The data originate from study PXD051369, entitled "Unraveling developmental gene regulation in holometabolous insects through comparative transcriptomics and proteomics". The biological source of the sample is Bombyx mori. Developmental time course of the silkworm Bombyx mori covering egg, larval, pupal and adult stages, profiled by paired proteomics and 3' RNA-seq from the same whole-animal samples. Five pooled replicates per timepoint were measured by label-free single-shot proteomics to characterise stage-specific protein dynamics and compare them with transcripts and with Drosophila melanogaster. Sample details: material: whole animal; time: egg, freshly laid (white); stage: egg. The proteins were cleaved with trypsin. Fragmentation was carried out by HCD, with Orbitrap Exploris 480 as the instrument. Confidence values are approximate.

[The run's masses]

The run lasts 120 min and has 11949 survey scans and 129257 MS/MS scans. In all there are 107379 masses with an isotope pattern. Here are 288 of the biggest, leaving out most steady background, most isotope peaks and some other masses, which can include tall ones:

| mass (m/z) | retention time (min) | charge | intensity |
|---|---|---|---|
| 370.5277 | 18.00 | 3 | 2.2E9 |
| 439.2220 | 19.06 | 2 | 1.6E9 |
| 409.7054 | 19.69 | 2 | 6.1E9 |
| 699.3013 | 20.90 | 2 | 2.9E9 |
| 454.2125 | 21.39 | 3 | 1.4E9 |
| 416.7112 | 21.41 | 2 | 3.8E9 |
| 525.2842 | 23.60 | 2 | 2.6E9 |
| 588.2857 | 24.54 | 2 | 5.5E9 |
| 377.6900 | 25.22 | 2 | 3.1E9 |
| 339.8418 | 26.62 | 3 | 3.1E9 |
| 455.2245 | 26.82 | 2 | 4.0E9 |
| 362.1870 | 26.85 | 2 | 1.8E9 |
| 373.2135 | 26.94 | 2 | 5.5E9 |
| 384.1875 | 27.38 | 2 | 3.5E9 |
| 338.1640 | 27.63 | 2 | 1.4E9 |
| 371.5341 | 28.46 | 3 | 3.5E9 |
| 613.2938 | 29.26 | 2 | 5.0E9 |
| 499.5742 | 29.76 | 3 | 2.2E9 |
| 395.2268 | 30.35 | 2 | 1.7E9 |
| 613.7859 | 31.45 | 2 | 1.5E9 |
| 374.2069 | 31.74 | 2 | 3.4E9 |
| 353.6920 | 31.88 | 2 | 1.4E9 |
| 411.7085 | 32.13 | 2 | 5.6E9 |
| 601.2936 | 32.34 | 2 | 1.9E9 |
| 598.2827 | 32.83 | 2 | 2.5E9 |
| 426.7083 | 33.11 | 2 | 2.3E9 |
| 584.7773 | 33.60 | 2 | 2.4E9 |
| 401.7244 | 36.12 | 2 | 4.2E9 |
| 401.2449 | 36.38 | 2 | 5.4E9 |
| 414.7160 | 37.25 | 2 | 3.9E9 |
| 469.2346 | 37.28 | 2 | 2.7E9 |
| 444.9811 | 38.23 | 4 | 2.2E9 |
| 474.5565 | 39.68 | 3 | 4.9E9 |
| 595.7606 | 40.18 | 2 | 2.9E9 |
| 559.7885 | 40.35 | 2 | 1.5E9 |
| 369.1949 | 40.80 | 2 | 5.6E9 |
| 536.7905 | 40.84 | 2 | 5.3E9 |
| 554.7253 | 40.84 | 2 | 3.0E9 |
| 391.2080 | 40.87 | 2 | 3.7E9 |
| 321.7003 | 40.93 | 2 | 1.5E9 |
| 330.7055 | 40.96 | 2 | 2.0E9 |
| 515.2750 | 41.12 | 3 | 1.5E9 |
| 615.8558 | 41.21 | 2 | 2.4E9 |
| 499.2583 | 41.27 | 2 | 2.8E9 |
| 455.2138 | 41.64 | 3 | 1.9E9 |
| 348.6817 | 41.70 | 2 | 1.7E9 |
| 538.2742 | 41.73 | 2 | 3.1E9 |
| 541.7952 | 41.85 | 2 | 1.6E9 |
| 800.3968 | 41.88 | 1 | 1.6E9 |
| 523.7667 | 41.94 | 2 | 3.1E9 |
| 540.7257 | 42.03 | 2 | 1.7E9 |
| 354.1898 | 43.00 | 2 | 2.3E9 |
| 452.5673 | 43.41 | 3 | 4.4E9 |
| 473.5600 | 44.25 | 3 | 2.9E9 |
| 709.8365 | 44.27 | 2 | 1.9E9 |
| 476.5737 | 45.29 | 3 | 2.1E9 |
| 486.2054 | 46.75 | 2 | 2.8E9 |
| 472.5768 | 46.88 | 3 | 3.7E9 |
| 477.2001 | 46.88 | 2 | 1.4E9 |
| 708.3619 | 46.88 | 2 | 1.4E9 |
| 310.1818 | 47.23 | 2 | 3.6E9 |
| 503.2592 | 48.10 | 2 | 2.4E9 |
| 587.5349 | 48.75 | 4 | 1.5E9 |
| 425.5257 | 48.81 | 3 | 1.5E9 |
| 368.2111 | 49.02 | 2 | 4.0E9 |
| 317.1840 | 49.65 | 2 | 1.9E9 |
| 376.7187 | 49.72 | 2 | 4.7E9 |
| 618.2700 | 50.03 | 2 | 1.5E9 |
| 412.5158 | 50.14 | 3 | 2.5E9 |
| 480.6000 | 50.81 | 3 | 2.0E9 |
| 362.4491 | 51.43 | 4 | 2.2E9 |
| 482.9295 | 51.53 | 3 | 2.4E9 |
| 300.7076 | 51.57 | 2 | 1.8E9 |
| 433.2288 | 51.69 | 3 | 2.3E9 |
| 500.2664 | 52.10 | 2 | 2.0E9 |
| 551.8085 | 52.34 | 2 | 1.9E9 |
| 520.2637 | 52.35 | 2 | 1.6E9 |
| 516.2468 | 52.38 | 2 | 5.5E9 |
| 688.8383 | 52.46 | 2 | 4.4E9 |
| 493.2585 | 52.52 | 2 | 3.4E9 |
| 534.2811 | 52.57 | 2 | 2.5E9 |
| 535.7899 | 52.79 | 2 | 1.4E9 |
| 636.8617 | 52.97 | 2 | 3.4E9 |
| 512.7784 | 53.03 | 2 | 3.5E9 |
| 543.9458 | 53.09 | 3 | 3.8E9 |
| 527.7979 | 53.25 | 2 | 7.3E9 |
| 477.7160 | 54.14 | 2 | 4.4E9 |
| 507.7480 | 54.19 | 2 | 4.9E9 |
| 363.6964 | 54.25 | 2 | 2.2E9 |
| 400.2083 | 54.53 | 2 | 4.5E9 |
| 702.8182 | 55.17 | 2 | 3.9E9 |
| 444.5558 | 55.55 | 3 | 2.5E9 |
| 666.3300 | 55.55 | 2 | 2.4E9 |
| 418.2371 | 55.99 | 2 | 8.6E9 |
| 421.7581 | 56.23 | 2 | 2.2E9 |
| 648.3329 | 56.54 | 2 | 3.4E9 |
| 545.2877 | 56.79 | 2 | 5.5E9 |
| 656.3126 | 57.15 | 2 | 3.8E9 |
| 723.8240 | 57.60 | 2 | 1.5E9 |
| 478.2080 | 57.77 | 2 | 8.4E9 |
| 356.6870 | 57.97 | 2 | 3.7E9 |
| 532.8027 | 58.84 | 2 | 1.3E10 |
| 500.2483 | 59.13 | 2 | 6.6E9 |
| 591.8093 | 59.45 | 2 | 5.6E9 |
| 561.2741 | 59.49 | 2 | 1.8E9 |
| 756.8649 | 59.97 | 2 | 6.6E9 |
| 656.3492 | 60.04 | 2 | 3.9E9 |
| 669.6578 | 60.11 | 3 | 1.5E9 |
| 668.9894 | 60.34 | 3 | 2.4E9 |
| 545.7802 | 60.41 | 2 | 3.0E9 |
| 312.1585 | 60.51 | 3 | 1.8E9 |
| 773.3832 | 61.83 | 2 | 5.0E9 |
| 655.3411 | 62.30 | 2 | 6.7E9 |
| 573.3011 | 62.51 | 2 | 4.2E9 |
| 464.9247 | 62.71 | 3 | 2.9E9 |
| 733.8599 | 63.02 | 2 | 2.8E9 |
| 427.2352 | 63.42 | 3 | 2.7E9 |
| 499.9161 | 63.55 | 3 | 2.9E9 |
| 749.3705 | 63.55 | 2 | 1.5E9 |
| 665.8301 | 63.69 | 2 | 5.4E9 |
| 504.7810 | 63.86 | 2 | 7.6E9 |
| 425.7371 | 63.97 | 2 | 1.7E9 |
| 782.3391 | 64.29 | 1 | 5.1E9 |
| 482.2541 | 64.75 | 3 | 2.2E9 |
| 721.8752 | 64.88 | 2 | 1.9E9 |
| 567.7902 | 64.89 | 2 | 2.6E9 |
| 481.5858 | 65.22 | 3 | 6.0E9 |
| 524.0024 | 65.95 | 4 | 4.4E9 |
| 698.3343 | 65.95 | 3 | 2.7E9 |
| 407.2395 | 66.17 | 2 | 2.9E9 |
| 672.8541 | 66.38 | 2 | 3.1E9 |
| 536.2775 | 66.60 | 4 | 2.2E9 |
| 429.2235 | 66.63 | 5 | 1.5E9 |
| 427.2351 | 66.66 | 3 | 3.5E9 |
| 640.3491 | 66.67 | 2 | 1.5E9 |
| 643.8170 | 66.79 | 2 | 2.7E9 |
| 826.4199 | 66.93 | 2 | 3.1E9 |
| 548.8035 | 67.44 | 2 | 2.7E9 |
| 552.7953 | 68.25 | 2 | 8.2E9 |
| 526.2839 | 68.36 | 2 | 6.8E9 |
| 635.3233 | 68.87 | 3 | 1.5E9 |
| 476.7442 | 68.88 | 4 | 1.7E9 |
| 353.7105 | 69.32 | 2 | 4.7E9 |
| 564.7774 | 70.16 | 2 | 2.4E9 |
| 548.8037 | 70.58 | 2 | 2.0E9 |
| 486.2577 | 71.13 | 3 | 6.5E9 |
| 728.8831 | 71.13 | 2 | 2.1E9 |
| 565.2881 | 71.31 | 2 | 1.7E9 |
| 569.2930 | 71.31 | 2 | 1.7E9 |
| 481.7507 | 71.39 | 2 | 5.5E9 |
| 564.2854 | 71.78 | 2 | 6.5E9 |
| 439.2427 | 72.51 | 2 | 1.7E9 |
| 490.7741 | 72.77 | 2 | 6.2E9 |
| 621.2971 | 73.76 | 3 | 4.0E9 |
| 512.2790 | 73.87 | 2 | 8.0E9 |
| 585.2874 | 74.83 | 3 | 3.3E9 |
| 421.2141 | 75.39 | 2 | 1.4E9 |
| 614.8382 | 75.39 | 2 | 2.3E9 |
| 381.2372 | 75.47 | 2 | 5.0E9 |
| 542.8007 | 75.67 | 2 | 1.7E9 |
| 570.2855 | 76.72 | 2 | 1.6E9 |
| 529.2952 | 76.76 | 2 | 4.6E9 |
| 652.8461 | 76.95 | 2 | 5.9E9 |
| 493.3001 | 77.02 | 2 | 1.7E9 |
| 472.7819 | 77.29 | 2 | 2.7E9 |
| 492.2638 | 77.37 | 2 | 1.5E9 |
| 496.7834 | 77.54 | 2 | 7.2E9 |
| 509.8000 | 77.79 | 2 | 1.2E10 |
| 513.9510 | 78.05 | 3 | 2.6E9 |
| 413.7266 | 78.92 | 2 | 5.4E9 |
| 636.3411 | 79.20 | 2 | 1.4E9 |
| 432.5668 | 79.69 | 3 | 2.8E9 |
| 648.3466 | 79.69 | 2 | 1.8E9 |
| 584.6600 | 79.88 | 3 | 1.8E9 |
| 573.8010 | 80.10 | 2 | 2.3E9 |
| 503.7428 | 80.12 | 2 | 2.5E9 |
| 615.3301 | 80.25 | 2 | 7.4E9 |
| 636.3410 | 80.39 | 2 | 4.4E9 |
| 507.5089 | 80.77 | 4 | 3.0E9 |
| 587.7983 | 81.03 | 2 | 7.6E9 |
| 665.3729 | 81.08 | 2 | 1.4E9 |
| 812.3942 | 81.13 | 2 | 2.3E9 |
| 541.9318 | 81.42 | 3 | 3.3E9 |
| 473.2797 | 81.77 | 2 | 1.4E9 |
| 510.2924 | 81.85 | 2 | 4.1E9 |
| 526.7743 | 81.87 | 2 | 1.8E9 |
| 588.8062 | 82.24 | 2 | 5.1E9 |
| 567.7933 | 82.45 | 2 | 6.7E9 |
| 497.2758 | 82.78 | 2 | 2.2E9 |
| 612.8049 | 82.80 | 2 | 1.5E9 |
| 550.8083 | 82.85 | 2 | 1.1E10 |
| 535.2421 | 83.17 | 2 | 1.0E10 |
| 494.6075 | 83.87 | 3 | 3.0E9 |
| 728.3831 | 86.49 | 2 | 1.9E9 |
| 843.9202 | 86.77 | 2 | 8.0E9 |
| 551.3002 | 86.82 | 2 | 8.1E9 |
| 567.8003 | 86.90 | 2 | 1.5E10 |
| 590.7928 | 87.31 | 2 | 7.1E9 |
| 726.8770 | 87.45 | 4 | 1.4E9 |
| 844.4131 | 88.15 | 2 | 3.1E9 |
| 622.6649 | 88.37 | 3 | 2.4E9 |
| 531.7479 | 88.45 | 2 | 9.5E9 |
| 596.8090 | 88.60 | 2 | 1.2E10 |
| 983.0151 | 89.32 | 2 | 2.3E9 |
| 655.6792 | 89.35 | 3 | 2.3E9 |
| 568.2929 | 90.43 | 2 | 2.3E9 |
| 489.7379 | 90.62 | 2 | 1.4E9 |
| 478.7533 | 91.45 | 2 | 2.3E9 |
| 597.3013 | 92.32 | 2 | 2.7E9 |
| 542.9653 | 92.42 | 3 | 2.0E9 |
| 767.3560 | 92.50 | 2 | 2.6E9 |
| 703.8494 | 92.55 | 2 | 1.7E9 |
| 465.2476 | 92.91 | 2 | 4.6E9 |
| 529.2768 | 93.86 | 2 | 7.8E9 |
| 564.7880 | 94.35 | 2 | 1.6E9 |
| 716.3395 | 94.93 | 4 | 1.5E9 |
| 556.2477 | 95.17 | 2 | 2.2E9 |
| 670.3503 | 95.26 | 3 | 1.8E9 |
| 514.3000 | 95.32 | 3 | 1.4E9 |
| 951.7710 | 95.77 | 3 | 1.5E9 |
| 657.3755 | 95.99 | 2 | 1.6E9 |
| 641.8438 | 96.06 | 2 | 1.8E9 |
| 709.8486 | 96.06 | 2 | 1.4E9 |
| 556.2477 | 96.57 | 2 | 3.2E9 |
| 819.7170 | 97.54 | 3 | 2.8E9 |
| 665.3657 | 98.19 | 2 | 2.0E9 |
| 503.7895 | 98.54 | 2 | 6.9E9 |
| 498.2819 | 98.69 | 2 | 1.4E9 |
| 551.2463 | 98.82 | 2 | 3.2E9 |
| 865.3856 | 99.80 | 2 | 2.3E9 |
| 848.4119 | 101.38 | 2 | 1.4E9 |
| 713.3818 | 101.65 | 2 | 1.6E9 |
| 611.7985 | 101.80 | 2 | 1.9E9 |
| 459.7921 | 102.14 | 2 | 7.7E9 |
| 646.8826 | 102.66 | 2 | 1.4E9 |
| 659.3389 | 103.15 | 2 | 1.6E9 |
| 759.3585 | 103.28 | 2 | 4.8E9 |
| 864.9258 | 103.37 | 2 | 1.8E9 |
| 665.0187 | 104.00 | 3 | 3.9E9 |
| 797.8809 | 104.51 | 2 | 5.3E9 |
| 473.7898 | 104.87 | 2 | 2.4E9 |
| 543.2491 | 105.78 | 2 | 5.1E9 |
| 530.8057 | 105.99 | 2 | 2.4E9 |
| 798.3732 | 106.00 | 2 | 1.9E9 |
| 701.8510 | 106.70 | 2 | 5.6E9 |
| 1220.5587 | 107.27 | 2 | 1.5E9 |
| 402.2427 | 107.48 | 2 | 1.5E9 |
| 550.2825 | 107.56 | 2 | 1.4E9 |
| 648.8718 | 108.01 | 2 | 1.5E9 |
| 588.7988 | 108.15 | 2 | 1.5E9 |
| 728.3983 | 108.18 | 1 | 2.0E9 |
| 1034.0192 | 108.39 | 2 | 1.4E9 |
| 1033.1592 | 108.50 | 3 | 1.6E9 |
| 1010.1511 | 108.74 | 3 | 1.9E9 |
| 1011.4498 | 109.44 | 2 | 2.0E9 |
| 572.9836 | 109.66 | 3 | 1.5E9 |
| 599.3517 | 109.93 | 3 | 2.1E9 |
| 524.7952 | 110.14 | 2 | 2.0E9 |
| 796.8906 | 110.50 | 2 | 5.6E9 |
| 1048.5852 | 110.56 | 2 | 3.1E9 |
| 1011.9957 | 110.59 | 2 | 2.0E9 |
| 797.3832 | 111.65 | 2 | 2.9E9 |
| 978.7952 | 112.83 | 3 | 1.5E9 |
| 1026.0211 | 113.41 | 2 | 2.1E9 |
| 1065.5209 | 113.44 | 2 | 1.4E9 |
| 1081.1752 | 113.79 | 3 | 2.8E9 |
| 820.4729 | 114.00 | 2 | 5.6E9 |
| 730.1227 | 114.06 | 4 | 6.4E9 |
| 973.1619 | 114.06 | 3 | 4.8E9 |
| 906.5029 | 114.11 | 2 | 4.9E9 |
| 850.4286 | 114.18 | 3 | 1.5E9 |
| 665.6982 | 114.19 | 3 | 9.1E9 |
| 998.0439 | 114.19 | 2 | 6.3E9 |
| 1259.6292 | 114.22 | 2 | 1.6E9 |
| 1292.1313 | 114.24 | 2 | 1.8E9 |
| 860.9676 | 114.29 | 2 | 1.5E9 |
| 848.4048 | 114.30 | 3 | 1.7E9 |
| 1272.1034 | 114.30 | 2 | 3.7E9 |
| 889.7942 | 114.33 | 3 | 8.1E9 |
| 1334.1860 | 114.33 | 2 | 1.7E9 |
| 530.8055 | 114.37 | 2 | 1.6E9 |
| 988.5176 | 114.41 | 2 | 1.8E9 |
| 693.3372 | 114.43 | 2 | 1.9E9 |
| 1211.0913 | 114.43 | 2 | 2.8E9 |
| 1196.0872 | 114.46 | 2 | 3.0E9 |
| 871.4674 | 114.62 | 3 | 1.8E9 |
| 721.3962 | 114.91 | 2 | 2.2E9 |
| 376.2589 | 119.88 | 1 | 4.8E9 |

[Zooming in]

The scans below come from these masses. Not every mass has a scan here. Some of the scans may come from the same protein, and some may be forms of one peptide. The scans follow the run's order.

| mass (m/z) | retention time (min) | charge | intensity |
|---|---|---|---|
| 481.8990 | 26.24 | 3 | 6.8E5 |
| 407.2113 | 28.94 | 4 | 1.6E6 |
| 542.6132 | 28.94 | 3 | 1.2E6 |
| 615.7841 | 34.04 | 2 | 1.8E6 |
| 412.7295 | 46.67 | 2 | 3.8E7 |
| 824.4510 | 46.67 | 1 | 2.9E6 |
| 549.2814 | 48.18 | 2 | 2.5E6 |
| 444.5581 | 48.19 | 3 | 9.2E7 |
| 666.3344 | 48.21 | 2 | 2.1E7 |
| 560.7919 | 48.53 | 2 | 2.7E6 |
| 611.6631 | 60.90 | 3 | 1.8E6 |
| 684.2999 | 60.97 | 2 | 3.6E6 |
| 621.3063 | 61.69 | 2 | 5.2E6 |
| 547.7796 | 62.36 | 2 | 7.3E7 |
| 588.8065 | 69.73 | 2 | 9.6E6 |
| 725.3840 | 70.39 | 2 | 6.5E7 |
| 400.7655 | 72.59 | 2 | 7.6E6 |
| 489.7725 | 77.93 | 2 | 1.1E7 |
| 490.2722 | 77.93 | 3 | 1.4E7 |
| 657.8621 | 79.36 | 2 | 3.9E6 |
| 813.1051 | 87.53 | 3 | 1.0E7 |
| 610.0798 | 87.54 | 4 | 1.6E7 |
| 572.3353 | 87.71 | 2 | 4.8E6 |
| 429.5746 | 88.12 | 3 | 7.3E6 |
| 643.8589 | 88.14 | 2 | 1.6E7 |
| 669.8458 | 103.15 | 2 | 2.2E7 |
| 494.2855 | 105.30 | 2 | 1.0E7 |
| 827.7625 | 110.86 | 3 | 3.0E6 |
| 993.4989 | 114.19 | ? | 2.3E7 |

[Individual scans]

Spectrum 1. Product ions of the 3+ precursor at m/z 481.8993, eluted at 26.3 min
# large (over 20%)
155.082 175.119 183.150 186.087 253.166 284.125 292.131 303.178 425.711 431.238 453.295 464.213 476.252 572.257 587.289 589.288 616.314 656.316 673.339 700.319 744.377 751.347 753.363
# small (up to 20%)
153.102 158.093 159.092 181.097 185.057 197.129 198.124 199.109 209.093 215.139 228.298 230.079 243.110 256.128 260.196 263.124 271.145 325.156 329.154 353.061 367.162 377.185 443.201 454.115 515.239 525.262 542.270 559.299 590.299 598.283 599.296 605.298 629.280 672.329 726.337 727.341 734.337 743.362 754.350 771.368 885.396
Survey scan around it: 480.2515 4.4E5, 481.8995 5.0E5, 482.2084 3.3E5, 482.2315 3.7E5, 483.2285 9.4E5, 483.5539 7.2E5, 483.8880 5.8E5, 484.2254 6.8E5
Proposed peptide: GRDWGQAGGQQGAR
Estimated probability: 99%
Not ruled out: n/a
Protein: Serine/threonine-protein phosphatase 6 regulatory subunit 3 (A0A8R2M8M3)
Peak assignments:
  175.119 y1
  303.178 y3
  431.238 y4
  559.299 y5
  616.314 y6
  673.339 y7
  744.377 y8
  329.154 b3
  515.239 b4
  572.257 b5
  700.319 b6
  771.368 b7
  885.396 b9
  443.201 b9++
  158.093 y1-NH3
  542.270 y5-NH3
  599.296 y6-NH3
  656.316 y7-NH3
  727.341 y8-NH3
  743.362 a7
  186.087 internal AGG
  243.110 internal GGQ
  159.092 W immonium

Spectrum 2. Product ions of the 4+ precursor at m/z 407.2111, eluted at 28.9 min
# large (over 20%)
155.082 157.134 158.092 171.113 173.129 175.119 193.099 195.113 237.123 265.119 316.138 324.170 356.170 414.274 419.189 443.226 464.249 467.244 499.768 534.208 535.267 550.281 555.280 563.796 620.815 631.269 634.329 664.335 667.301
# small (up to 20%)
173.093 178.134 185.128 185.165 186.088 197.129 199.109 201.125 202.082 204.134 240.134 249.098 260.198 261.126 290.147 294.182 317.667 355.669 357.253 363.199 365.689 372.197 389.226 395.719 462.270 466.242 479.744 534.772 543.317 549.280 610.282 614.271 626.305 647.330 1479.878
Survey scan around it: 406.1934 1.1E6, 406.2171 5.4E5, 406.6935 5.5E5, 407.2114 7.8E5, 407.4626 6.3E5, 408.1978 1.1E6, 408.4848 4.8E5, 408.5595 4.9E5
Proposed peptide: NALSNQAHRPQYAR
Estimated probability: 99%
Not ruled out: n/a
Protein: Serine/threonine-protein phosphatase 6 regulatory subunit 3 (A0A8R2M8M3)
Peak assignments:
  175.119 y1
  634.329 y5
  317.667 y5++
  395.719 y6++
  464.249 y7++
  499.768 y8++
  563.796 y9++
  620.815 y10++
  664.335 y11++
  443.226 y11+++
  186.088 b2
  555.280 y9-NH3++
  158.092 a2

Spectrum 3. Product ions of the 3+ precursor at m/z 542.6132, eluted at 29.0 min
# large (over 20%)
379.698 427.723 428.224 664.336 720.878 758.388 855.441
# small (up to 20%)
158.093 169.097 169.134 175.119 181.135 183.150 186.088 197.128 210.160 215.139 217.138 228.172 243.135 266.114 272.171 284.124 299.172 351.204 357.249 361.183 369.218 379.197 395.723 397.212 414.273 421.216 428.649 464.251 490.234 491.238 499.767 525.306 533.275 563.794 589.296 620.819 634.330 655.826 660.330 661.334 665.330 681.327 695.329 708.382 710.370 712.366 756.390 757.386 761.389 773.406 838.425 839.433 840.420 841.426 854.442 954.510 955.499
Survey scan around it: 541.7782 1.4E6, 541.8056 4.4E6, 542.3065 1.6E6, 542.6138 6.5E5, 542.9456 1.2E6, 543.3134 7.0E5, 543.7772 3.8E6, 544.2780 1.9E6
Same neutral mass as scan 2, in a different charge state and at about the same time. Recurring here: that scan's y1, y5, y6++, y7++, y8++, y9++, y10++ and y11++.
Proposed peptide: NALSNQAHRPQYAR
Estimated probability: 99%
Not ruled out: n/a
Protein: Serine/threonine-protein phosphatase 6 regulatory subunit 3 (A0A8R2M8M3)
Peak assignments:
  175.119 y1
  634.330 y5
  395.723 y6++
  464.251 y7++
  499.767 y8++
  563.794 y9++
  620.819 y10++
  664.336 y11++
  720.878 y12++
  756.390 y13++
  186.088 b2
  299.172 b3
  773.406 y6-NH3
  655.826 y11-NH3++
  712.366 y12-NH3++
  681.327 b7-H2O
  158.093 a2
Looks chimeric with: KVPPAVEGER/2 at m/z 541.30, with b2 228.172, y3 361.183, y5 589.296, y6 660.330, y7 757.386, y8 854.442

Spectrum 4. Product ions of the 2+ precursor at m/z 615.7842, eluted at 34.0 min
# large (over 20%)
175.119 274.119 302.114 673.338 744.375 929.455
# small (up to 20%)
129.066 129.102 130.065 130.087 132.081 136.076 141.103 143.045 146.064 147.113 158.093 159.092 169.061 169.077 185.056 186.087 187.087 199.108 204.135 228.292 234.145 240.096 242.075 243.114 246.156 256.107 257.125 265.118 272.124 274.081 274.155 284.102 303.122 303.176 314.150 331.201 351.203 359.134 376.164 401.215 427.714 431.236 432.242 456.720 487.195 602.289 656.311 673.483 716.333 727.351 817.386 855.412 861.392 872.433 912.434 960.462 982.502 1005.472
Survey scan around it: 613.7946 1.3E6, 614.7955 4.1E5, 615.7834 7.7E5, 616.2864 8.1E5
Against scan 1, the neutral mass is about 213.12 Da lighter. Recurring here: scan 1's y1, y3, y4, y7 and y8. Moved by the same mass: that scan's b4 to 302.114 (b2 here), b5 to 359.134 (b3 here), b6 to 487.195 (b4 here).
Proposed peptide: DWGQAGGQQGAR
Estimated probability: 99%
Not ruled out: n/a
Protein: Serine/threonine-protein phosphatase 6 regulatory subunit 3 (A0A8R2M8M3)
Peak assignments:
  175.119 y1
  246.156 y2
  303.176 y3
  431.236 y4
  673.338 y7
  744.375 y8
  872.433 y9
  929.455 y10
  302.114 b2
  359.134 b3
  487.195 b4
  158.093 y1-NH3
  656.311 y7-NH3
  727.351 y8-NH3
  855.412 y9-NH3
  912.434 y10-NH3
  456.720 y10-NH3++
  284.102 b2-H2O
  274.119 a2
  129.066 internal AG
  186.087 internal GQ
  257.125 internal QQ
  159.092 W immonium

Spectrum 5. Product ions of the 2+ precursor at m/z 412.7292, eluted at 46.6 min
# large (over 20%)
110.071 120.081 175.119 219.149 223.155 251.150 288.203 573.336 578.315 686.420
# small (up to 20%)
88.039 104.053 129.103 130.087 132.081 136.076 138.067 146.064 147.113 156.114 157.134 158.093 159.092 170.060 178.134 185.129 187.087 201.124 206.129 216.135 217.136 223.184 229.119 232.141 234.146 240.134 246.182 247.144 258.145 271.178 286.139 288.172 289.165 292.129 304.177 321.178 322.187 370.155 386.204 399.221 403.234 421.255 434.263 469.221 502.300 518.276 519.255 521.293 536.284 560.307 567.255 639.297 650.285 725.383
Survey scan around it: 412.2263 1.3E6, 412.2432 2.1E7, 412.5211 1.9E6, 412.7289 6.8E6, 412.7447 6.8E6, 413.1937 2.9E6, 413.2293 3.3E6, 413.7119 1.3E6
Proposed peptide: VFGSLSSK
Estimated probability: 99%
Not ruled out: n/a
Protein: Voltage-dependent anion-selective channel protein 3 (101739703, A0A8R2APP9)
Peak assignments:
  147.113 y1
  234.146 y2
  321.178 y3
  434.263 y4
  521.293 y5
  578.315 y6
  725.383 y7
  247.144 b2
  129.103 y1-H2O
  130.087 y1-NH3
  216.135 y2-H2O
  560.307 y6-H2O
  219.149 a2
  240.134 internal GSL-H2O
  258.145 internal GSL
  292.129 internal FGS
  120.081 F immonium

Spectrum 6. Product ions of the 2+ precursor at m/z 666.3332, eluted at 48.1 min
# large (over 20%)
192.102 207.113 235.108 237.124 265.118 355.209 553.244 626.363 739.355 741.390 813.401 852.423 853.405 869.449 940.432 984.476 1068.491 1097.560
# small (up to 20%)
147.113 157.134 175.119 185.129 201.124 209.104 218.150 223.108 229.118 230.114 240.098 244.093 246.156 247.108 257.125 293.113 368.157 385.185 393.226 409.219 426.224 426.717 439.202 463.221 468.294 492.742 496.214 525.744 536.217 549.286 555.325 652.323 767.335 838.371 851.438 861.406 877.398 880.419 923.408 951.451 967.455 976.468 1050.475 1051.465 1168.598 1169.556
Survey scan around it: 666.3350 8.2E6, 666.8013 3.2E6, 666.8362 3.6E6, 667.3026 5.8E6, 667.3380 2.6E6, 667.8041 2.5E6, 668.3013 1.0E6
Proposed peptide: YALDQDASLHAK
Estimated probability: 99%
Not ruled out: n/a
Protein: Voltage-dependent anion-selective channel protein 3 (101739703, A0A8R2APP9)
Peak assignments:
  147.113 y1
  218.150 y2
  355.209 y3
  468.294 y4
  555.325 y5
  626.363 y6
  741.390 y7
  869.449 y8
  984.476 y9
  492.742 y9++
  1097.560 y10
  549.286 y10++
  1168.598 y11
  235.108 b2
  463.221 b4
  201.124 y2-NH3
  851.438 y8-H2O
  852.423 y8-NH3
  426.224 y8-H2O++
  426.717 y8-NH3++
  967.455 y9-NH3
  207.113 a2
  157.134 internal AL-CO
  185.129 internal AL
  209.104 internal HA
  229.118 internal LD
  244.093 internal DQ
  409.219 internal ASLH
Looks chimeric with: YTQSNSVC[Carbamidomethyl]FAR/2 at m/z 666.80, with y1 175.119, y2 246.156, b2 265.118, y3 393.226, y5 652.323, y6 739.355, y7 853.405, y8 940.432, y9 1068.491

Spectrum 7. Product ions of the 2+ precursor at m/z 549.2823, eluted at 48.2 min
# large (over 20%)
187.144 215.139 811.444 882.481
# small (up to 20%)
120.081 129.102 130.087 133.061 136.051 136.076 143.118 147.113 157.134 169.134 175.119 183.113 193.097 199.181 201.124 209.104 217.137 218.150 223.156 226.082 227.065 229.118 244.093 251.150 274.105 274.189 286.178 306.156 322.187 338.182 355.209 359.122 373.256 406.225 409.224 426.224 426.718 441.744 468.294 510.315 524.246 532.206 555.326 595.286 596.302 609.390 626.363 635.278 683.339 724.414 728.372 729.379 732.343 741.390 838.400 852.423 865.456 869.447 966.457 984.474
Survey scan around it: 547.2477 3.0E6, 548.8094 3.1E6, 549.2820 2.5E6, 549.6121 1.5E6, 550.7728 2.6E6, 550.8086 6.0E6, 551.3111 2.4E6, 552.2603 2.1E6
Against scan 6, the neutral mass is about 234.10 Da lighter. The two peak together, so the shorter may have broken off the longer in the ion source. Recurring here: scan 6's y2, y3, y4, y5, y6, y7, y8 and y9. Shifted by that mass: that scan's b4 to 229.118 (b2 here).
Proposed peptide: LDQDASLHAK
Estimated probability: 99%
Not ruled out: n/a
Protein: Voltage-dependent anion-selective channel protein 3 (101739703, A0A8R2APP9)
Peak assignments:
  147.113 y1
  218.150 y2
  355.209 y3
  468.294 y4
  555.326 y5
  626.363 y6
  741.390 y7
  869.447 y8
  984.474 y9
  229.118 b2
  129.102 y1-H2O
  130.087 y1-NH3
  338.182 y3-NH3
  852.423 y8-NH3
  426.224 y8-H2O++
  426.718 y8-NH3++
  966.457 y9-H2O
  201.124 a2
  274.105 internal DAS
  322.187 internal LHA
  359.122 internal DQD

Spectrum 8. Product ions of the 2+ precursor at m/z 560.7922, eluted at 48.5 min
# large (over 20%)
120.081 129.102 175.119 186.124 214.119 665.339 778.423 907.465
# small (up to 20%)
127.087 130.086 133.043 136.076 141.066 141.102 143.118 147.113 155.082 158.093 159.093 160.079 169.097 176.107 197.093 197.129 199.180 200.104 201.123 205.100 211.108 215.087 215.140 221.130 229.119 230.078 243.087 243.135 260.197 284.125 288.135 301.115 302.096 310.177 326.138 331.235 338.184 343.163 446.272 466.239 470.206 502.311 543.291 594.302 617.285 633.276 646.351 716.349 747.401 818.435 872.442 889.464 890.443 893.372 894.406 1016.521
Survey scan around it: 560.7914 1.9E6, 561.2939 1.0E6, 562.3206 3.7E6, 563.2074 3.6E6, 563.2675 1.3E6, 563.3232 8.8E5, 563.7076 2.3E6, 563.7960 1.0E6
Proposed peptide: NVELAQQYR
Estimated probability: 99%
Not ruled out: n/a
Protein: Serine/threonine-protein phosphatase 6 regulatory subunit 3 (A0A8R2M8M3)
Peak assignments:
  175.119 y1
  338.184 y2
  466.239 y3
  594.302 y4
  665.339 y5
  778.423 y6
  907.465 y7
  214.119 b2
  343.163 b3
  158.093 y1-NH3
  889.464 y7-H2O
  890.443 y7-NH3
  197.093 b2-NH3
  326.138 b3-NH3
  186.124 a2
  200.104 internal AQ
  201.123 internal VE-CO
  211.108 internal VE-H2O
  215.140 internal EL-CO
  229.119 internal VE
  243.135 internal EL
  136.076 Y immonium

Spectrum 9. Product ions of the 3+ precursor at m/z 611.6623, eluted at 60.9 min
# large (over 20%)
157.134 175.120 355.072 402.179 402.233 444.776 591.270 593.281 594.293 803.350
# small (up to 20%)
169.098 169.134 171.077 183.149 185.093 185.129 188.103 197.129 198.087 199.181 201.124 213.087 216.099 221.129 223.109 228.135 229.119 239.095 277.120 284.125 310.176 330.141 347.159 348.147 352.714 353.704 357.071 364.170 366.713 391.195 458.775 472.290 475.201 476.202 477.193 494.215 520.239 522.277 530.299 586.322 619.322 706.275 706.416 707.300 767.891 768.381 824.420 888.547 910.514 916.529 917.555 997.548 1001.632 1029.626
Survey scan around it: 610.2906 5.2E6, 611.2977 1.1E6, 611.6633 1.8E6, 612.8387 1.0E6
Proposed peptide: ALLHRDPILPDAESER selected as M+1
Estimated probability: 99%
Not ruled out: n/a
Protein: Serine/threonine-protein phosphatase 6 regulatory subunit 3 (A0A8R2M8M3)
Peak assignments:
  175.120 y1
  391.195 y3
  520.239 y4
  591.270 y5
  803.350 y7
  402.179 y7++
  767.891 y13++
  824.420 y14++
  185.129 b2
  353.704 b6++
  402.233 b7++
  916.529 b8
  458.775 b8++
  1029.626 b9
  157.134 a2
  888.547 a8
  1001.632 a9
  185.093 internal DP-CO
  213.087 internal DP
  284.125 internal PDA
  522.277 internal LHRD

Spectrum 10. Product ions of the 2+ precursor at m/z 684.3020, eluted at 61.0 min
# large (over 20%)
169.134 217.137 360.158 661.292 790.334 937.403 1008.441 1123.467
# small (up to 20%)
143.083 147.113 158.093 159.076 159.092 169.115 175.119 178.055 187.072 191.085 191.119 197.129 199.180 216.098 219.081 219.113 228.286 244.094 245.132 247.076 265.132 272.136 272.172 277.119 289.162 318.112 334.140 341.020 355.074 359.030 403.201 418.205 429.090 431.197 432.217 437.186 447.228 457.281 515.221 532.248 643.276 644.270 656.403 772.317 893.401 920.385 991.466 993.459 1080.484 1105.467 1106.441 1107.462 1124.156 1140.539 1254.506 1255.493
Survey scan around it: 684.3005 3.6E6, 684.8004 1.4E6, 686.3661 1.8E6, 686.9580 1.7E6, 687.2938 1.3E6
Proposed peptide: LMDAFEENENR
Estimated probability: 99%
Not ruled out: n/a
Protein: Serine/threonine-protein phosphatase 6 regulatory subunit 3 (A0A8R2M8M3)
Peak assignments:
  175.119 y1
  289.162 y2
  418.205 y3
  532.248 y4
  661.292 y5
  790.334 y6
  937.403 y7
  1008.441 y8
  1123.467 y9
  1254.506 y10
  245.132 b2
  360.158 b3
  431.197 b4
  158.093 y1-NH3
  272.136 y2-NH3
  515.221 y4-NH3
  643.276 y5-H2O
  644.270 y5-NH3
  772.317 y6-H2O
  1105.467 y9-H2O
  1106.441 y9-NH3
  217.137 a2
  403.201 a4
  159.076 internal DA-CO
  187.072 internal DA
  191.119 internal AF-CO
  216.098 internal EN-CO
  219.081 internal MD-CO
  219.113 internal AF
  244.094 internal EN
  247.076 internal MD
  277.119 internal FE
  318.112 internal MDA
  334.140 internal DAF

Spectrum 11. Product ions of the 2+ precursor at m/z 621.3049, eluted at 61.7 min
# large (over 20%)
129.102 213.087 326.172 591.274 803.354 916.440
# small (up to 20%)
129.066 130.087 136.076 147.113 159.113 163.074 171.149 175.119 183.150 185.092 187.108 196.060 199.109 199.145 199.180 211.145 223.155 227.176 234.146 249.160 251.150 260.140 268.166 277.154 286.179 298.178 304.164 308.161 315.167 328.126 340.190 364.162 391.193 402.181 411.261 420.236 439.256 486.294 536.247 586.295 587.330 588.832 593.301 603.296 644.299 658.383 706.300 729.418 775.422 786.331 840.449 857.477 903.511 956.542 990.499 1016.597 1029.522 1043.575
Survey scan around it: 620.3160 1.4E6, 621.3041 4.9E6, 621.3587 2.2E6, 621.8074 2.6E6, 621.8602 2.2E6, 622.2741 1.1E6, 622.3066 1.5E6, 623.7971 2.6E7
Proposed peptide: DPILPDAESER
Estimated probability: 99%
Not ruled out: n/a
Protein: Serine/threonine-protein phosphatase 6 regulatory subunit 3 (A0A8R2M8M3)
Peak assignments:
  175.119 y1
  304.164 y2
  391.193 y3
  591.274 y5
  706.300 y6
  803.354 y7
  402.181 y7++
  916.440 y8
  1029.522 y9
  213.087 b2
  326.172 b3
  439.256 b4
  786.331 y7-NH3
  308.161 b3-H2O
  185.092 a2
  298.178 a3
  411.261 a4
  183.150 internal PI-CO
  199.180 internal IL-CO
  211.145 internal PI
  227.176 internal IL
Looks chimeric with: VVSVQAATPLEK/2 at m/z 621.36, with y1 147.113, b2 199.145, b3 286.179, y4 486.294, y6 658.383, y7 729.418, y8 857.477, y9 956.542, y10 1043.575

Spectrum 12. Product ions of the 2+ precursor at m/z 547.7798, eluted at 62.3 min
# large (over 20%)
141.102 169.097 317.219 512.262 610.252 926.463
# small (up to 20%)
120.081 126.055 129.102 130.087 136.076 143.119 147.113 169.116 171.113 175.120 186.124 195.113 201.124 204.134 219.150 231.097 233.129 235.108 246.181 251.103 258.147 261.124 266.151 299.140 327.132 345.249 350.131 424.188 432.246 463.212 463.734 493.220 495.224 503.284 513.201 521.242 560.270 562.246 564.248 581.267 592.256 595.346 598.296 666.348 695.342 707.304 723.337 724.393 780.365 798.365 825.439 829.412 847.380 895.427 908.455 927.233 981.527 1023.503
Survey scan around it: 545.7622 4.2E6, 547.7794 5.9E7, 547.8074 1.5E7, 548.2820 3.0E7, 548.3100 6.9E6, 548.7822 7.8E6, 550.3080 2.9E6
Proposed peptide: APPYYADLGK
Estimated probability: 99%
Not ruled out: n/a
Protein: Voltage-dependent anion-selective channel protein 3 (101739703, A0A8R2APP9)
Peak assignments:
  147.113 y1
  204.134 y2
  317.219 y3
  432.246 y4
  503.284 y5
  666.348 y6
  829.412 y7
  926.463 y8
  463.734 y8++
  512.262 y9++
  169.097 b2
  266.151 b3
  129.102 y1-H2O
  130.087 y1-NH3
  186.124 y2-H2O
  908.455 y8-H2O
  141.102 a2
  195.113 internal PP
  233.129 internal PY-CO
  235.108 internal YA
  261.124 internal PY
  299.140 internal YY-CO
  327.132 internal YY
  424.188 internal PYY
  495.224 internal PYYA
  513.201 internal YYAD
  521.242 internal PPYY
  610.252 internal PYYAD
  707.304 internal PPYYAD
  723.337 internal PYYADL
  136.076 Y immonium
Looks chimeric with: LGVTESYVVK/2 at m/z 547.81, with b2 171.113, y2 246.181, y3 345.249, y5 595.346, y6 724.393, y7 825.439, y9 981.527

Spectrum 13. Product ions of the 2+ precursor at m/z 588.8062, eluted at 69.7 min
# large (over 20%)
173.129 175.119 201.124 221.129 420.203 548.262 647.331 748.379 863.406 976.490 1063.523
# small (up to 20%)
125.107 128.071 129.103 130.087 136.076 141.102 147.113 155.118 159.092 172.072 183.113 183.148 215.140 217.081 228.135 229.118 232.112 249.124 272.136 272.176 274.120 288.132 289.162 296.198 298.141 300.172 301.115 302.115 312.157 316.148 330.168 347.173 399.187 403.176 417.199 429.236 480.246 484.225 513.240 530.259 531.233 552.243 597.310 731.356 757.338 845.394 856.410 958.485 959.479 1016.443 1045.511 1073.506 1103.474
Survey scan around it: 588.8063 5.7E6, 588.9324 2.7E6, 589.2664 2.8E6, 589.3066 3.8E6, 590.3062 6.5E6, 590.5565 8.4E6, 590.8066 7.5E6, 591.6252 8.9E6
Proposed peptide: LSLDTVQMNR
Estimated probability: 99%
Not ruled out: n/a
Protein: Serine/threonine-protein phosphatase 6 regulatory subunit 3 (A0A8R2M8M3)
Peak assignments:
  175.119 y1
  289.162 y2
  420.203 y3
  548.262 y4
  647.331 y5
  748.379 y6
  863.406 y7
  976.490 y8
  1063.523 y9
  201.124 b2
  429.236 b4
  272.136 y2-NH3
  403.176 y3-NH3
  531.233 y4-NH3
  731.356 y6-NH3
  845.394 y7-H2O
  958.485 y8-H2O
  1045.511 y9-H2O
  183.113 b2-H2O
  296.198 b3-H2O
  173.129 a2
  217.081 internal DT
  228.135 internal VQ
  229.118 internal LD
  312.157 internal LDT-H2O
  330.168 internal LDT
  417.199 internal SLDT
Looks chimeric with: TFGNELSC[Carbamidomethyl]VC[Carbamidomethyl]LHGDR/3 at m/z 588.93, with b2 249.124, y4 484.225, y5 597.310, y6 757.338, y7 856.410, y8 1016.443, y9 1103.474

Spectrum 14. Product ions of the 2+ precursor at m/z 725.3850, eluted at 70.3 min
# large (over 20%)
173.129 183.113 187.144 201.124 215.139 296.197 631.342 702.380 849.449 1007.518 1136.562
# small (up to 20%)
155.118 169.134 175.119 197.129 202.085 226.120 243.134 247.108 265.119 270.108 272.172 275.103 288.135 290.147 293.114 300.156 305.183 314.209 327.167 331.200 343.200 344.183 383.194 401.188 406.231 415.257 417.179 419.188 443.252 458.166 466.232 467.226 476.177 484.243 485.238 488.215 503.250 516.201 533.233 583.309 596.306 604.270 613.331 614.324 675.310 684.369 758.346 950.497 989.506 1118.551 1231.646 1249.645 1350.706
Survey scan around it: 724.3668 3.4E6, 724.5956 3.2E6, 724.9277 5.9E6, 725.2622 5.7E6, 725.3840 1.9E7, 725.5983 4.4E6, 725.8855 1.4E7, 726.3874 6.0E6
Proposed peptide: VTLEGTFAPQTGTK
Estimated probability: 99%
Not ruled out: n/a
Protein: Voltage-dependent anion-selective channel protein 3 (101739703, A0A8R2APP9)
Peak assignments:
  305.183 y3
  406.231 y4
  631.342 y6
  702.380 y7
  849.449 y8
  950.497 y9
  1007.518 y10
  1136.562 y11
  1249.645 y12
  1350.706 y13
  201.124 b2
  314.209 b3
  443.252 b4
  613.331 y6-H2O
  684.369 y7-H2O
  989.506 y10-H2O
  1118.551 y11-H2O
  1231.646 y12-H2O
  183.113 b2-H2O
  296.197 b3-H2O
  583.309 b6-H2O
  173.129 a2
  415.257 a4
  187.144 internal TL-CO
  197.129 internal TL-H2O
  215.139 internal TL
  226.120 internal PQ
  243.134 internal LE
  300.156 internal LEG
  327.167 internal PQT
  344.183 internal TLE
  485.238 internal PQTGT

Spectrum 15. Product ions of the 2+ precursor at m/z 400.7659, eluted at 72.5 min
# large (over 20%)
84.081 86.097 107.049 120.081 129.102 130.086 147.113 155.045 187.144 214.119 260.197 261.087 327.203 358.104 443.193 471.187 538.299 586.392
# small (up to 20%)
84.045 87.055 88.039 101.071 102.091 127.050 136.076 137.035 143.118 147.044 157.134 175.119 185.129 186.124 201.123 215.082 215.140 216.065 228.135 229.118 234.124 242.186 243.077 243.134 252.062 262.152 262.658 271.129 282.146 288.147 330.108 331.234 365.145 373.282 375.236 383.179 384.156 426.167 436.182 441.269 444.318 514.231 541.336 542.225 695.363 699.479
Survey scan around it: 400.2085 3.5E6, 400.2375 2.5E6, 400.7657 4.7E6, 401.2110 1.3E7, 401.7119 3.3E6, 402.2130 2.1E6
Proposed peptide: TLNVLLK
Estimated probability: 99%
Not ruled out: n/a
Protein: Serine/threonine-protein phosphatase 6 regulatory subunit 3 (A0A8R2M8M3)
Peak assignments:
  147.113 y1
  260.197 y2
  373.282 y3
  586.392 y5
  699.479 y6
  215.140 b2
  541.336 b5
  129.102 y1-H2O
  130.086 y1-NH3
  242.186 y2-H2O
  187.144 a2
  327.203 internal LNV
  84.081 K-NH3 immonium
  86.097 L/I immonium
  87.055 N immonium

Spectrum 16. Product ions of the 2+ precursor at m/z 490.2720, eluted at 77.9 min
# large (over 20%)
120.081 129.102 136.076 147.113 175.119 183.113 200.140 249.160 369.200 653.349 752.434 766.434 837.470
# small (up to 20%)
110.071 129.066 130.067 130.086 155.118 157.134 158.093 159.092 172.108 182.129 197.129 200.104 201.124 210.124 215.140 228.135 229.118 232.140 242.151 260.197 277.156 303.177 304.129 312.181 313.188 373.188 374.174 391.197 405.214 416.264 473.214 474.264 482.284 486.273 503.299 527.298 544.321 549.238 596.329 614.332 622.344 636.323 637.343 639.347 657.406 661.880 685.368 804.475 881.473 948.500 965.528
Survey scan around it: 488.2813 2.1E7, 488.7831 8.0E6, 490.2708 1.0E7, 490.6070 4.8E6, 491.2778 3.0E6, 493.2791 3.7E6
Proposed peptide: SSFLQLAGR selected as M+1
Estimated probability: 99%
Not ruled out: n/a
Protein: Serine/threonine-protein phosphatase 6 regulatory subunit 3 (A0A8R2M8M3)
Peak assignments:
  175.119 y1
  232.140 y2
  303.177 y3
  416.264 y4
  544.321 y5
  657.406 y6
  804.475 y7
  158.093 y1-NH3
  527.298 y5-NH3
  304.129 b3-H2O
  242.151 internal LAG
  313.188 internal QLA
  120.081 F immonium

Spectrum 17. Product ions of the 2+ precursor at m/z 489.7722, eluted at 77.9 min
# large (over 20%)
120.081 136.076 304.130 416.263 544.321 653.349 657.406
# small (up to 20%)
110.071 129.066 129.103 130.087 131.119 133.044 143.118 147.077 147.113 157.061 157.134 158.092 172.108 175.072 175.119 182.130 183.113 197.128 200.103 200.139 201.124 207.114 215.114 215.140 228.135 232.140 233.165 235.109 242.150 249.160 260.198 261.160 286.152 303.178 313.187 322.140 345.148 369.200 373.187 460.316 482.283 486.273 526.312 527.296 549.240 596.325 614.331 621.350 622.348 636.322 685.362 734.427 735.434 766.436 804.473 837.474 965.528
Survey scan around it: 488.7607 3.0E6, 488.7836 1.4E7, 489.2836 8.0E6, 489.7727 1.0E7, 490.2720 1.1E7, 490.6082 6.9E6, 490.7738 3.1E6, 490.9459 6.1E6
Proposed peptide: SSFLQLAGR
Estimated probability: 99%
Not ruled out: n/a
Protein: Serine/threonine-protein phosphatase 6 regulatory subunit 3 (A0A8R2M8M3)
Peak assignments:
  175.119 y1
  232.140 y2
  303.178 y3
  416.263 y4
  544.321 y5
  657.406 y6
  804.473 y7
  175.072 b2
  322.140 b3
  158.092 y1-NH3
  215.114 y2-NH3
  286.152 y3-NH3
  527.296 y5-NH3
  157.061 b2-H2O
  304.130 b3-H2O
  147.077 a2
  129.066 internal AG
  207.114 internal SF-CO
  233.165 internal FL-CO
  235.109 internal SF
  242.150 internal LQ
  261.160 internal FL
  313.187 internal QLA
  120.081 F immonium

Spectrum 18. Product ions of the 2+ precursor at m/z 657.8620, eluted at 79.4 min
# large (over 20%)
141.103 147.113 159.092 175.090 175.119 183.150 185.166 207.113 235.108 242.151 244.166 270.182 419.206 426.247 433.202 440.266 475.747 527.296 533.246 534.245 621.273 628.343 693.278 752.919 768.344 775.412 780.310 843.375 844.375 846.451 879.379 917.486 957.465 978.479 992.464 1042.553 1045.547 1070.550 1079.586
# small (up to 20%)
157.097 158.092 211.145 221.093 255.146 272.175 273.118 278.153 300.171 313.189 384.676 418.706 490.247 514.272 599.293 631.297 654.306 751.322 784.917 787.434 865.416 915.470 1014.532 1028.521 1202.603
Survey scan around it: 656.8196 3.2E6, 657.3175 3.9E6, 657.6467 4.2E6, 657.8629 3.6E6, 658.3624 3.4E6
Proposed peptide: GVLQAAFTSPAPR
Estimated probability: 99%
Not ruled out: n/a
Protein: Serine/threonine-protein phosphatase 6 regulatory subunit 3 (A0A8R2M8M3)
Peak assignments:
  175.119 y1
  272.175 y2
  440.266 y4
  527.296 y5
  628.343 y6
  775.412 y7
  846.451 y8
  917.486 y9
  1045.547 y10
  157.097 b2
  270.182 b3
  158.092 y1-NH3
  255.146 y2-NH3
  1028.521 y10-NH3
  514.272 y10-H2O++
  313.189 internal LQA
Looks chimeric with: FSPNHANPIIVSC[Carbamidomethyl]GWDR/3 at m/z 657.32, with b2 235.108, y4 533.246, b6 654.306, y5 693.278, b7 768.344, y6 780.310, y7 879.379, b9 978.479, y8 992.464, y10 1202.603

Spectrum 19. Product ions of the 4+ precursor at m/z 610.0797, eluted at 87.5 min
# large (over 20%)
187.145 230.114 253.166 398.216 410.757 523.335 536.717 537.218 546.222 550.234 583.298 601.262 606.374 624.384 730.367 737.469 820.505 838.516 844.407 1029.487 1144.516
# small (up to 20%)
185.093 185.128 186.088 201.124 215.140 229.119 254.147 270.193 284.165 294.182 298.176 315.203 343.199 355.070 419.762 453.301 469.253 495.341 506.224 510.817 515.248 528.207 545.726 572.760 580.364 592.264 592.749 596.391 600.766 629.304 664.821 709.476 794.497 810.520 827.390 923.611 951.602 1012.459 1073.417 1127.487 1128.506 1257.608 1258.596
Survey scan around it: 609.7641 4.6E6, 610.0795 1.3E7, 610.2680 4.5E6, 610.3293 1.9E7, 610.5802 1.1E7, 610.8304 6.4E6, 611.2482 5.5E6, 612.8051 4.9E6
Proposed peptide: LRPGVTLTLSAAIDGQNFNAGGHK
Estimated probability: 99%
Not ruled out: n/a
Protein: Voltage-dependent anion-selective channel protein 3 (101739703, A0A8R2APP9)
Peak assignments:
  398.216 y4
  469.253 y5
  583.298 y6
  730.367 y7
  844.407 y8
  1029.487 y10
  515.248 y10++
  1144.516 y11
  572.760 y11++
  1257.608 y12
  629.304 y12++
  664.821 y13++
  270.193 b2
  523.335 b5
  624.384 b6
  737.469 b7
  838.516 b8
  419.762 b8++
  951.602 b9
  1012.459 y10-NH3
  1127.487 y11-NH3
  253.166 b2-NH3
  606.374 b6-H2O
  820.505 b8-H2O
  410.757 b8-H2O++
  510.817 b10-H2O++
  495.341 a5
  596.391 a6
  709.476 a7
  810.520 a8
  923.611 a9
  185.128 internal AI
  186.088 internal GQ
  187.145 internal TL-CO
  201.124 internal VT
  215.140 internal TL
  229.119 internal ID
  230.114 internal SAA
  343.199 internal LSAA

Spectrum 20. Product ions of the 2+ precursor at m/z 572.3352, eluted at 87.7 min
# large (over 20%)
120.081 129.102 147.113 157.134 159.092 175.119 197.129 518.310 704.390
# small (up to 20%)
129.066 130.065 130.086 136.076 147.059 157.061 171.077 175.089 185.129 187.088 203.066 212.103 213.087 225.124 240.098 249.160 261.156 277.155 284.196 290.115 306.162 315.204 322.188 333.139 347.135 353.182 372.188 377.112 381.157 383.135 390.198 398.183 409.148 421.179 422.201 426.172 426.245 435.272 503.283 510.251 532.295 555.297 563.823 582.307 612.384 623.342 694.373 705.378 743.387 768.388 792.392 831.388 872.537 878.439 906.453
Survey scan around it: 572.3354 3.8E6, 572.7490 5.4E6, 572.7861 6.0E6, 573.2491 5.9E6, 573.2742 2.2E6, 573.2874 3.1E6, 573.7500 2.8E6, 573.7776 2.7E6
Proposed peptide: RDFLPNLLR
Estimated probability: 90%
Not ruled out: n/a
Protein: Serine/threonine-protein phosphatase 6 regulatory subunit 3 (A0A8R2M8M3)
Peak assignments:
  175.119 y1
  612.384 y5
  872.537 y7
  532.295 b4
  743.387 b6
  563.823 parent-NH3++
  120.081 F immonium

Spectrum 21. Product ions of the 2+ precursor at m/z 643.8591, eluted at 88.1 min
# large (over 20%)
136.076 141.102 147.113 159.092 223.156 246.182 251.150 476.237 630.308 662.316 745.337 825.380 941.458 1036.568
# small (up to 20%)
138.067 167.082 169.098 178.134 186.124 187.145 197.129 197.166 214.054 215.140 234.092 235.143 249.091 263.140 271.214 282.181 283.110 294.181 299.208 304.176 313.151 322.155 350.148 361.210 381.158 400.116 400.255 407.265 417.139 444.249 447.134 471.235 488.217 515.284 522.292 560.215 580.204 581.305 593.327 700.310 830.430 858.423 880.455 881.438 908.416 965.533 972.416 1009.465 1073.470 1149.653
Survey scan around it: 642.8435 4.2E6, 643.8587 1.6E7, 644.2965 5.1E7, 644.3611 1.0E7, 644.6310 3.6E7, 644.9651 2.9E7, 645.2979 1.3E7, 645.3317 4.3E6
Proposed peptide: HIATSAIADIFK
Estimated probability: 99%
Not ruled out: n/a
Protein: Serine/threonine-protein phosphatase 6 regulatory subunit 3 (A0A8R2M8M3)
Peak assignments:
  147.113 y1
  294.181 y2
  407.265 y3
  522.292 y4
  593.327 y5
  965.533 y9
  1036.568 y10
  1149.653 y11
  251.150 b2
  581.305 b6
  880.455 b9
  304.176 b3-H2O
  223.156 a2

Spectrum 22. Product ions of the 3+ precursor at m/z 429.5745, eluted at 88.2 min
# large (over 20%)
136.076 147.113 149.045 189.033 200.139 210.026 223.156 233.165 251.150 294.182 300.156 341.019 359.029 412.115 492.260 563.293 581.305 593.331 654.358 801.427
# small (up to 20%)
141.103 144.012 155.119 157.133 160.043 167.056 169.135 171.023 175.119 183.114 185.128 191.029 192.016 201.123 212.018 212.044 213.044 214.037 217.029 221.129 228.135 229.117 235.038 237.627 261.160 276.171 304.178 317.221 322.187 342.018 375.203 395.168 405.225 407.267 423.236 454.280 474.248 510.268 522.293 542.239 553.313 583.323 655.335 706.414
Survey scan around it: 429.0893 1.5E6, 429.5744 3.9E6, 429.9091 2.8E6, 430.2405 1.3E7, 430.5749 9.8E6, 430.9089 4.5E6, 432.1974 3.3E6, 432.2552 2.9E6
The same neutral mass as scan 21, in a different charge state and at about the same time. The peaks in common include scan 21's b2, b6, y1, y2, y3, y4 and y5.
Proposed peptide: HIATSAIADIFK
Estimated probability: 99%
Not ruled out: n/a
Protein: Serine/threonine-protein phosphatase 6 regulatory subunit 3 (A0A8R2M8M3)
Peak assignments:
  147.113 y1
  294.182 y2
  407.267 y3
  522.293 y4
  593.331 y5
  706.414 y6
  251.150 b2
  322.187 b3
  423.236 b4
  510.268 b5
  581.305 b6
  276.171 y2-H2O
  304.178 b3-H2O
  405.225 b4-H2O
  492.260 b5-H2O
  563.293 b6-H2O
  223.156 a2
  553.313 a6
  300.156 internal IAD
Looks chimeric with: FINLFAEHGIK/3 at m/z 430.24, with b2 261.160, y3 317.221, b3 375.203, y4 454.280, y5 583.323, y6 654.358, y7 801.427

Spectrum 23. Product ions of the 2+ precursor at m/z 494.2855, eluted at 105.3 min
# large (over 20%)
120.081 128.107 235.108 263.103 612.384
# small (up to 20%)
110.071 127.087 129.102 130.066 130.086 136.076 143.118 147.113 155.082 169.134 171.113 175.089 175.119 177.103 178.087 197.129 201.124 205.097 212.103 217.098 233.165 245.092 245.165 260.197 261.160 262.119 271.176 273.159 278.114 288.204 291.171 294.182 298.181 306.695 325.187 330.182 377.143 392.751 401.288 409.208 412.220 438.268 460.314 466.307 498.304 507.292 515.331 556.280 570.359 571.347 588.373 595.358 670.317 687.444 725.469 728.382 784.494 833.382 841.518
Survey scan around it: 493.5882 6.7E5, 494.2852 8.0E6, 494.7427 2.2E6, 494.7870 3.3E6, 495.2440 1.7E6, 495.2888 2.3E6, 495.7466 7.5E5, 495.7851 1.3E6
Proposed peptide: DFLPNLLR
Estimated probability: 99%
Not ruled out: n/a
Protein: Serine/threonine-protein phosphatase 6 regulatory subunit 3 (A0A8R2M8M3)
Peak assignments:
  175.119 y1
  288.204 y2
  401.288 y3
  515.331 y4
  612.384 y5
  306.695 y5++
  725.469 y6
  263.103 b2
  271.176 y2-NH3
  498.304 y4-NH3
  595.358 y5-NH3
  298.181 y5-NH3++
  245.092 b2-H2O
  235.108 a2
  212.103 internal PN
  233.165 internal FL-CO
  261.160 internal FL
  325.187 internal LPN
  120.081 F immonium

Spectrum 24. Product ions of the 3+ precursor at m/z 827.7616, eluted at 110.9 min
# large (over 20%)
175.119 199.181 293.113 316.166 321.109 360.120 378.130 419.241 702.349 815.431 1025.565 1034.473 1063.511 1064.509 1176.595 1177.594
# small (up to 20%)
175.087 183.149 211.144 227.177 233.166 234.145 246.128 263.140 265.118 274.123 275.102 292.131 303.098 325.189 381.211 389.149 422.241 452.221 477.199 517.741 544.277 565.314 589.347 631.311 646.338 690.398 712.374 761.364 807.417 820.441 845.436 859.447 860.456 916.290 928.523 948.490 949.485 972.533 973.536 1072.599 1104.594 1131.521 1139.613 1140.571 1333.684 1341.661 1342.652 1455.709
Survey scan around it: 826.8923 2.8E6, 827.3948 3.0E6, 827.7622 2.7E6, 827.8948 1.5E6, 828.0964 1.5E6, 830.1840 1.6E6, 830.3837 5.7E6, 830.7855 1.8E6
Proposed peptide: LC[Carbamidomethyl]DFINRDPPLNPLLASYFSK selected as M+1
Estimated probability: 99%
Not ruled out: n/a
Protein: Serine/threonine-protein phosphatase 6 regulatory subunit 3 (A0A8R2M8M3)
Peak assignments:
  234.145 y2
  381.211 y3
  544.277 y4
  631.311 y5
  702.349 y6
  815.431 y7
  928.523 y8
  1025.565 y9
  1139.613 y10
  274.123 b2
  389.149 b3
  1034.473 b8
  517.741 b8++
  1131.521 b9
  1341.661 b11
  1455.709 b12
  246.128 a2
  325.189 internal PLN
  422.241 internal PPLN

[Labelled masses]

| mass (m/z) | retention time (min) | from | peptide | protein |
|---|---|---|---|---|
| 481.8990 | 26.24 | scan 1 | GRDWGQAGGQQGAR | Serine/threonine-protein phosphatase 6 regulatory subunit 3 (A0A8R2M8M3) |
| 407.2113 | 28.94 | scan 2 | NALSNQAHRPQYAR | Serine/threonine-protein phosphatase 6 regulatory subunit 3 (A0A8R2M8M3) |
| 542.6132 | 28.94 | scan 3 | NALSNQAHRPQYAR | Serine/threonine-protein phosphatase 6 regulatory subunit 3 (A0A8R2M8M3) |
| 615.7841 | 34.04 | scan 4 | DWGQAGGQQGAR | Serine/threonine-protein phosphatase 6 regulatory subunit 3 (A0A8R2M8M3) |
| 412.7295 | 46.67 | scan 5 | VFGSLSSK | Voltage-dependent anion-selective channel protein 3 (A0A8R2APP9) |
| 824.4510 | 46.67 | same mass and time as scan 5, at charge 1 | VFGSLSSK | Voltage-dependent anion-selective channel protein 3 (A0A8R2APP9) |
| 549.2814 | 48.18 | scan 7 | LDQDASLHAK | Voltage-dependent anion-selective channel protein 3 (A0A8R2APP9) |
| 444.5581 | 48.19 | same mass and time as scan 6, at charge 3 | YALDQDASLHAK | Voltage-dependent anion-selective channel protein 3 (A0A8R2APP9) |
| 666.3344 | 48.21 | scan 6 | YALDQDASLHAK | Voltage-dependent anion-selective channel protein 3 (A0A8R2APP9) |
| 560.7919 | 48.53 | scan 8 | NVELAQQYR | Serine/threonine-protein phosphatase 6 regulatory subunit 3 (A0A8R2M8M3) |
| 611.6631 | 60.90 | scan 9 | ALLHRDPILPDAESER selected as M+1 | Serine/threonine-protein phosphatase 6 regulatory subunit 3 (A0A8R2M8M3) |
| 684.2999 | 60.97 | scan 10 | LMDAFEENENR | Serine/threonine-protein phosphatase 6 regulatory subunit 3 (A0A8R2M8M3) |
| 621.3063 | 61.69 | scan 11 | DPILPDAESER | Serine/threonine-protein phosphatase 6 regulatory subunit 3 (A0A8R2M8M3) |
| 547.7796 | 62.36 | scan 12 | APPYYADLGK | Voltage-dependent anion-selective channel protein 3 (A0A8R2APP9) |
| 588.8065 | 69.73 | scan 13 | LSLDTVQMNR | Serine/threonine-protein phosphatase 6 regulatory subunit 3 (A0A8R2M8M3) |
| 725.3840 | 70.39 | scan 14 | VTLEGTFAPQTGTK | Voltage-dependent anion-selective channel protein 3 (A0A8R2APP9) |
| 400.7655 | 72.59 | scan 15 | TLNVLLK | Serine/threonine-protein phosphatase 6 regulatory subunit 3 (A0A8R2M8M3) |
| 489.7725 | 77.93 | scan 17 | SSFLQLAGR | Serine/threonine-protein phosphatase 6 regulatory subunit 3 (A0A8R2M8M3) |
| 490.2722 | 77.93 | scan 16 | SSFLQLAGR selected as M+1 | Serine/threonine-protein phosphatase 6 regulatory subunit 3 (A0A8R2M8M3) |
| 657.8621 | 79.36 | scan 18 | GVLQAAFTSPAPR | Serine/threonine-protein phosphatase 6 regulatory subunit 3 (A0A8R2M8M3) |
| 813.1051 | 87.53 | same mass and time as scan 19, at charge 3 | LRPGVTLTLSAAIDGQNFNAGGHK | Voltage-dependent anion-selective channel protein 3 (A0A8R2APP9) |
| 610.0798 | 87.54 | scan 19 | LRPGVTLTLSAAIDGQNFNAGGHK | Voltage-dependent anion-selective channel protein 3 (A0A8R2APP9) |
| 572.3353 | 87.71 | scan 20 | RDFLPNLLR | Serine/threonine-protein phosphatase 6 regulatory subunit 3 (A0A8R2M8M3) |
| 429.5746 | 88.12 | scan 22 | HIATSAIADIFK | Serine/threonine-protein phosphatase 6 regulatory subunit 3 (A0A8R2M8M3) |
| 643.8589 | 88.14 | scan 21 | HIATSAIADIFK | Serine/threonine-protein phosphatase 6 regulatory subunit 3 (A0A8R2M8M3) |
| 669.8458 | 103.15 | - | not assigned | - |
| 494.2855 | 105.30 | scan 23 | DFLPNLLR | Serine/threonine-protein phosphatase 6 regulatory subunit 3 (A0A8R2M8M3) |
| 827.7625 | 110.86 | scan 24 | LC[Carbamidomethyl]DFINRDPPLNPLLASYFSK selected as M+1 | Serine/threonine-protein phosphatase 6 regulatory subunit 3 (A0A8R2M8M3) |
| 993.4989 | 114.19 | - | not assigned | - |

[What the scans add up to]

- Scans 1, 2, 3, 4, 8, 9, 10, 11, 13, 15, 16, 17, 18, 20, 21, 22, 23 and 24: 15 peptides of Serine/threonine-protein phosphatase 6 regulatory subunit 3 (A0A8R2M8M3). These scans cover residues 12-18, 68-76, 96-126, 158-178, 348-360, 374-389, 419-432, 495-508, 520-530 and 670-678 of its 842 residues.
- Scans 5, 6, 7, 12, 14 and 19: 6 peptides of Voltage-dependent anion-selective channel protein 3 (101739703, A0A8R2APP9). These scans cover residues 86-95, 137-144, 180-193, 308-319 and 334-357 of its 366 residues.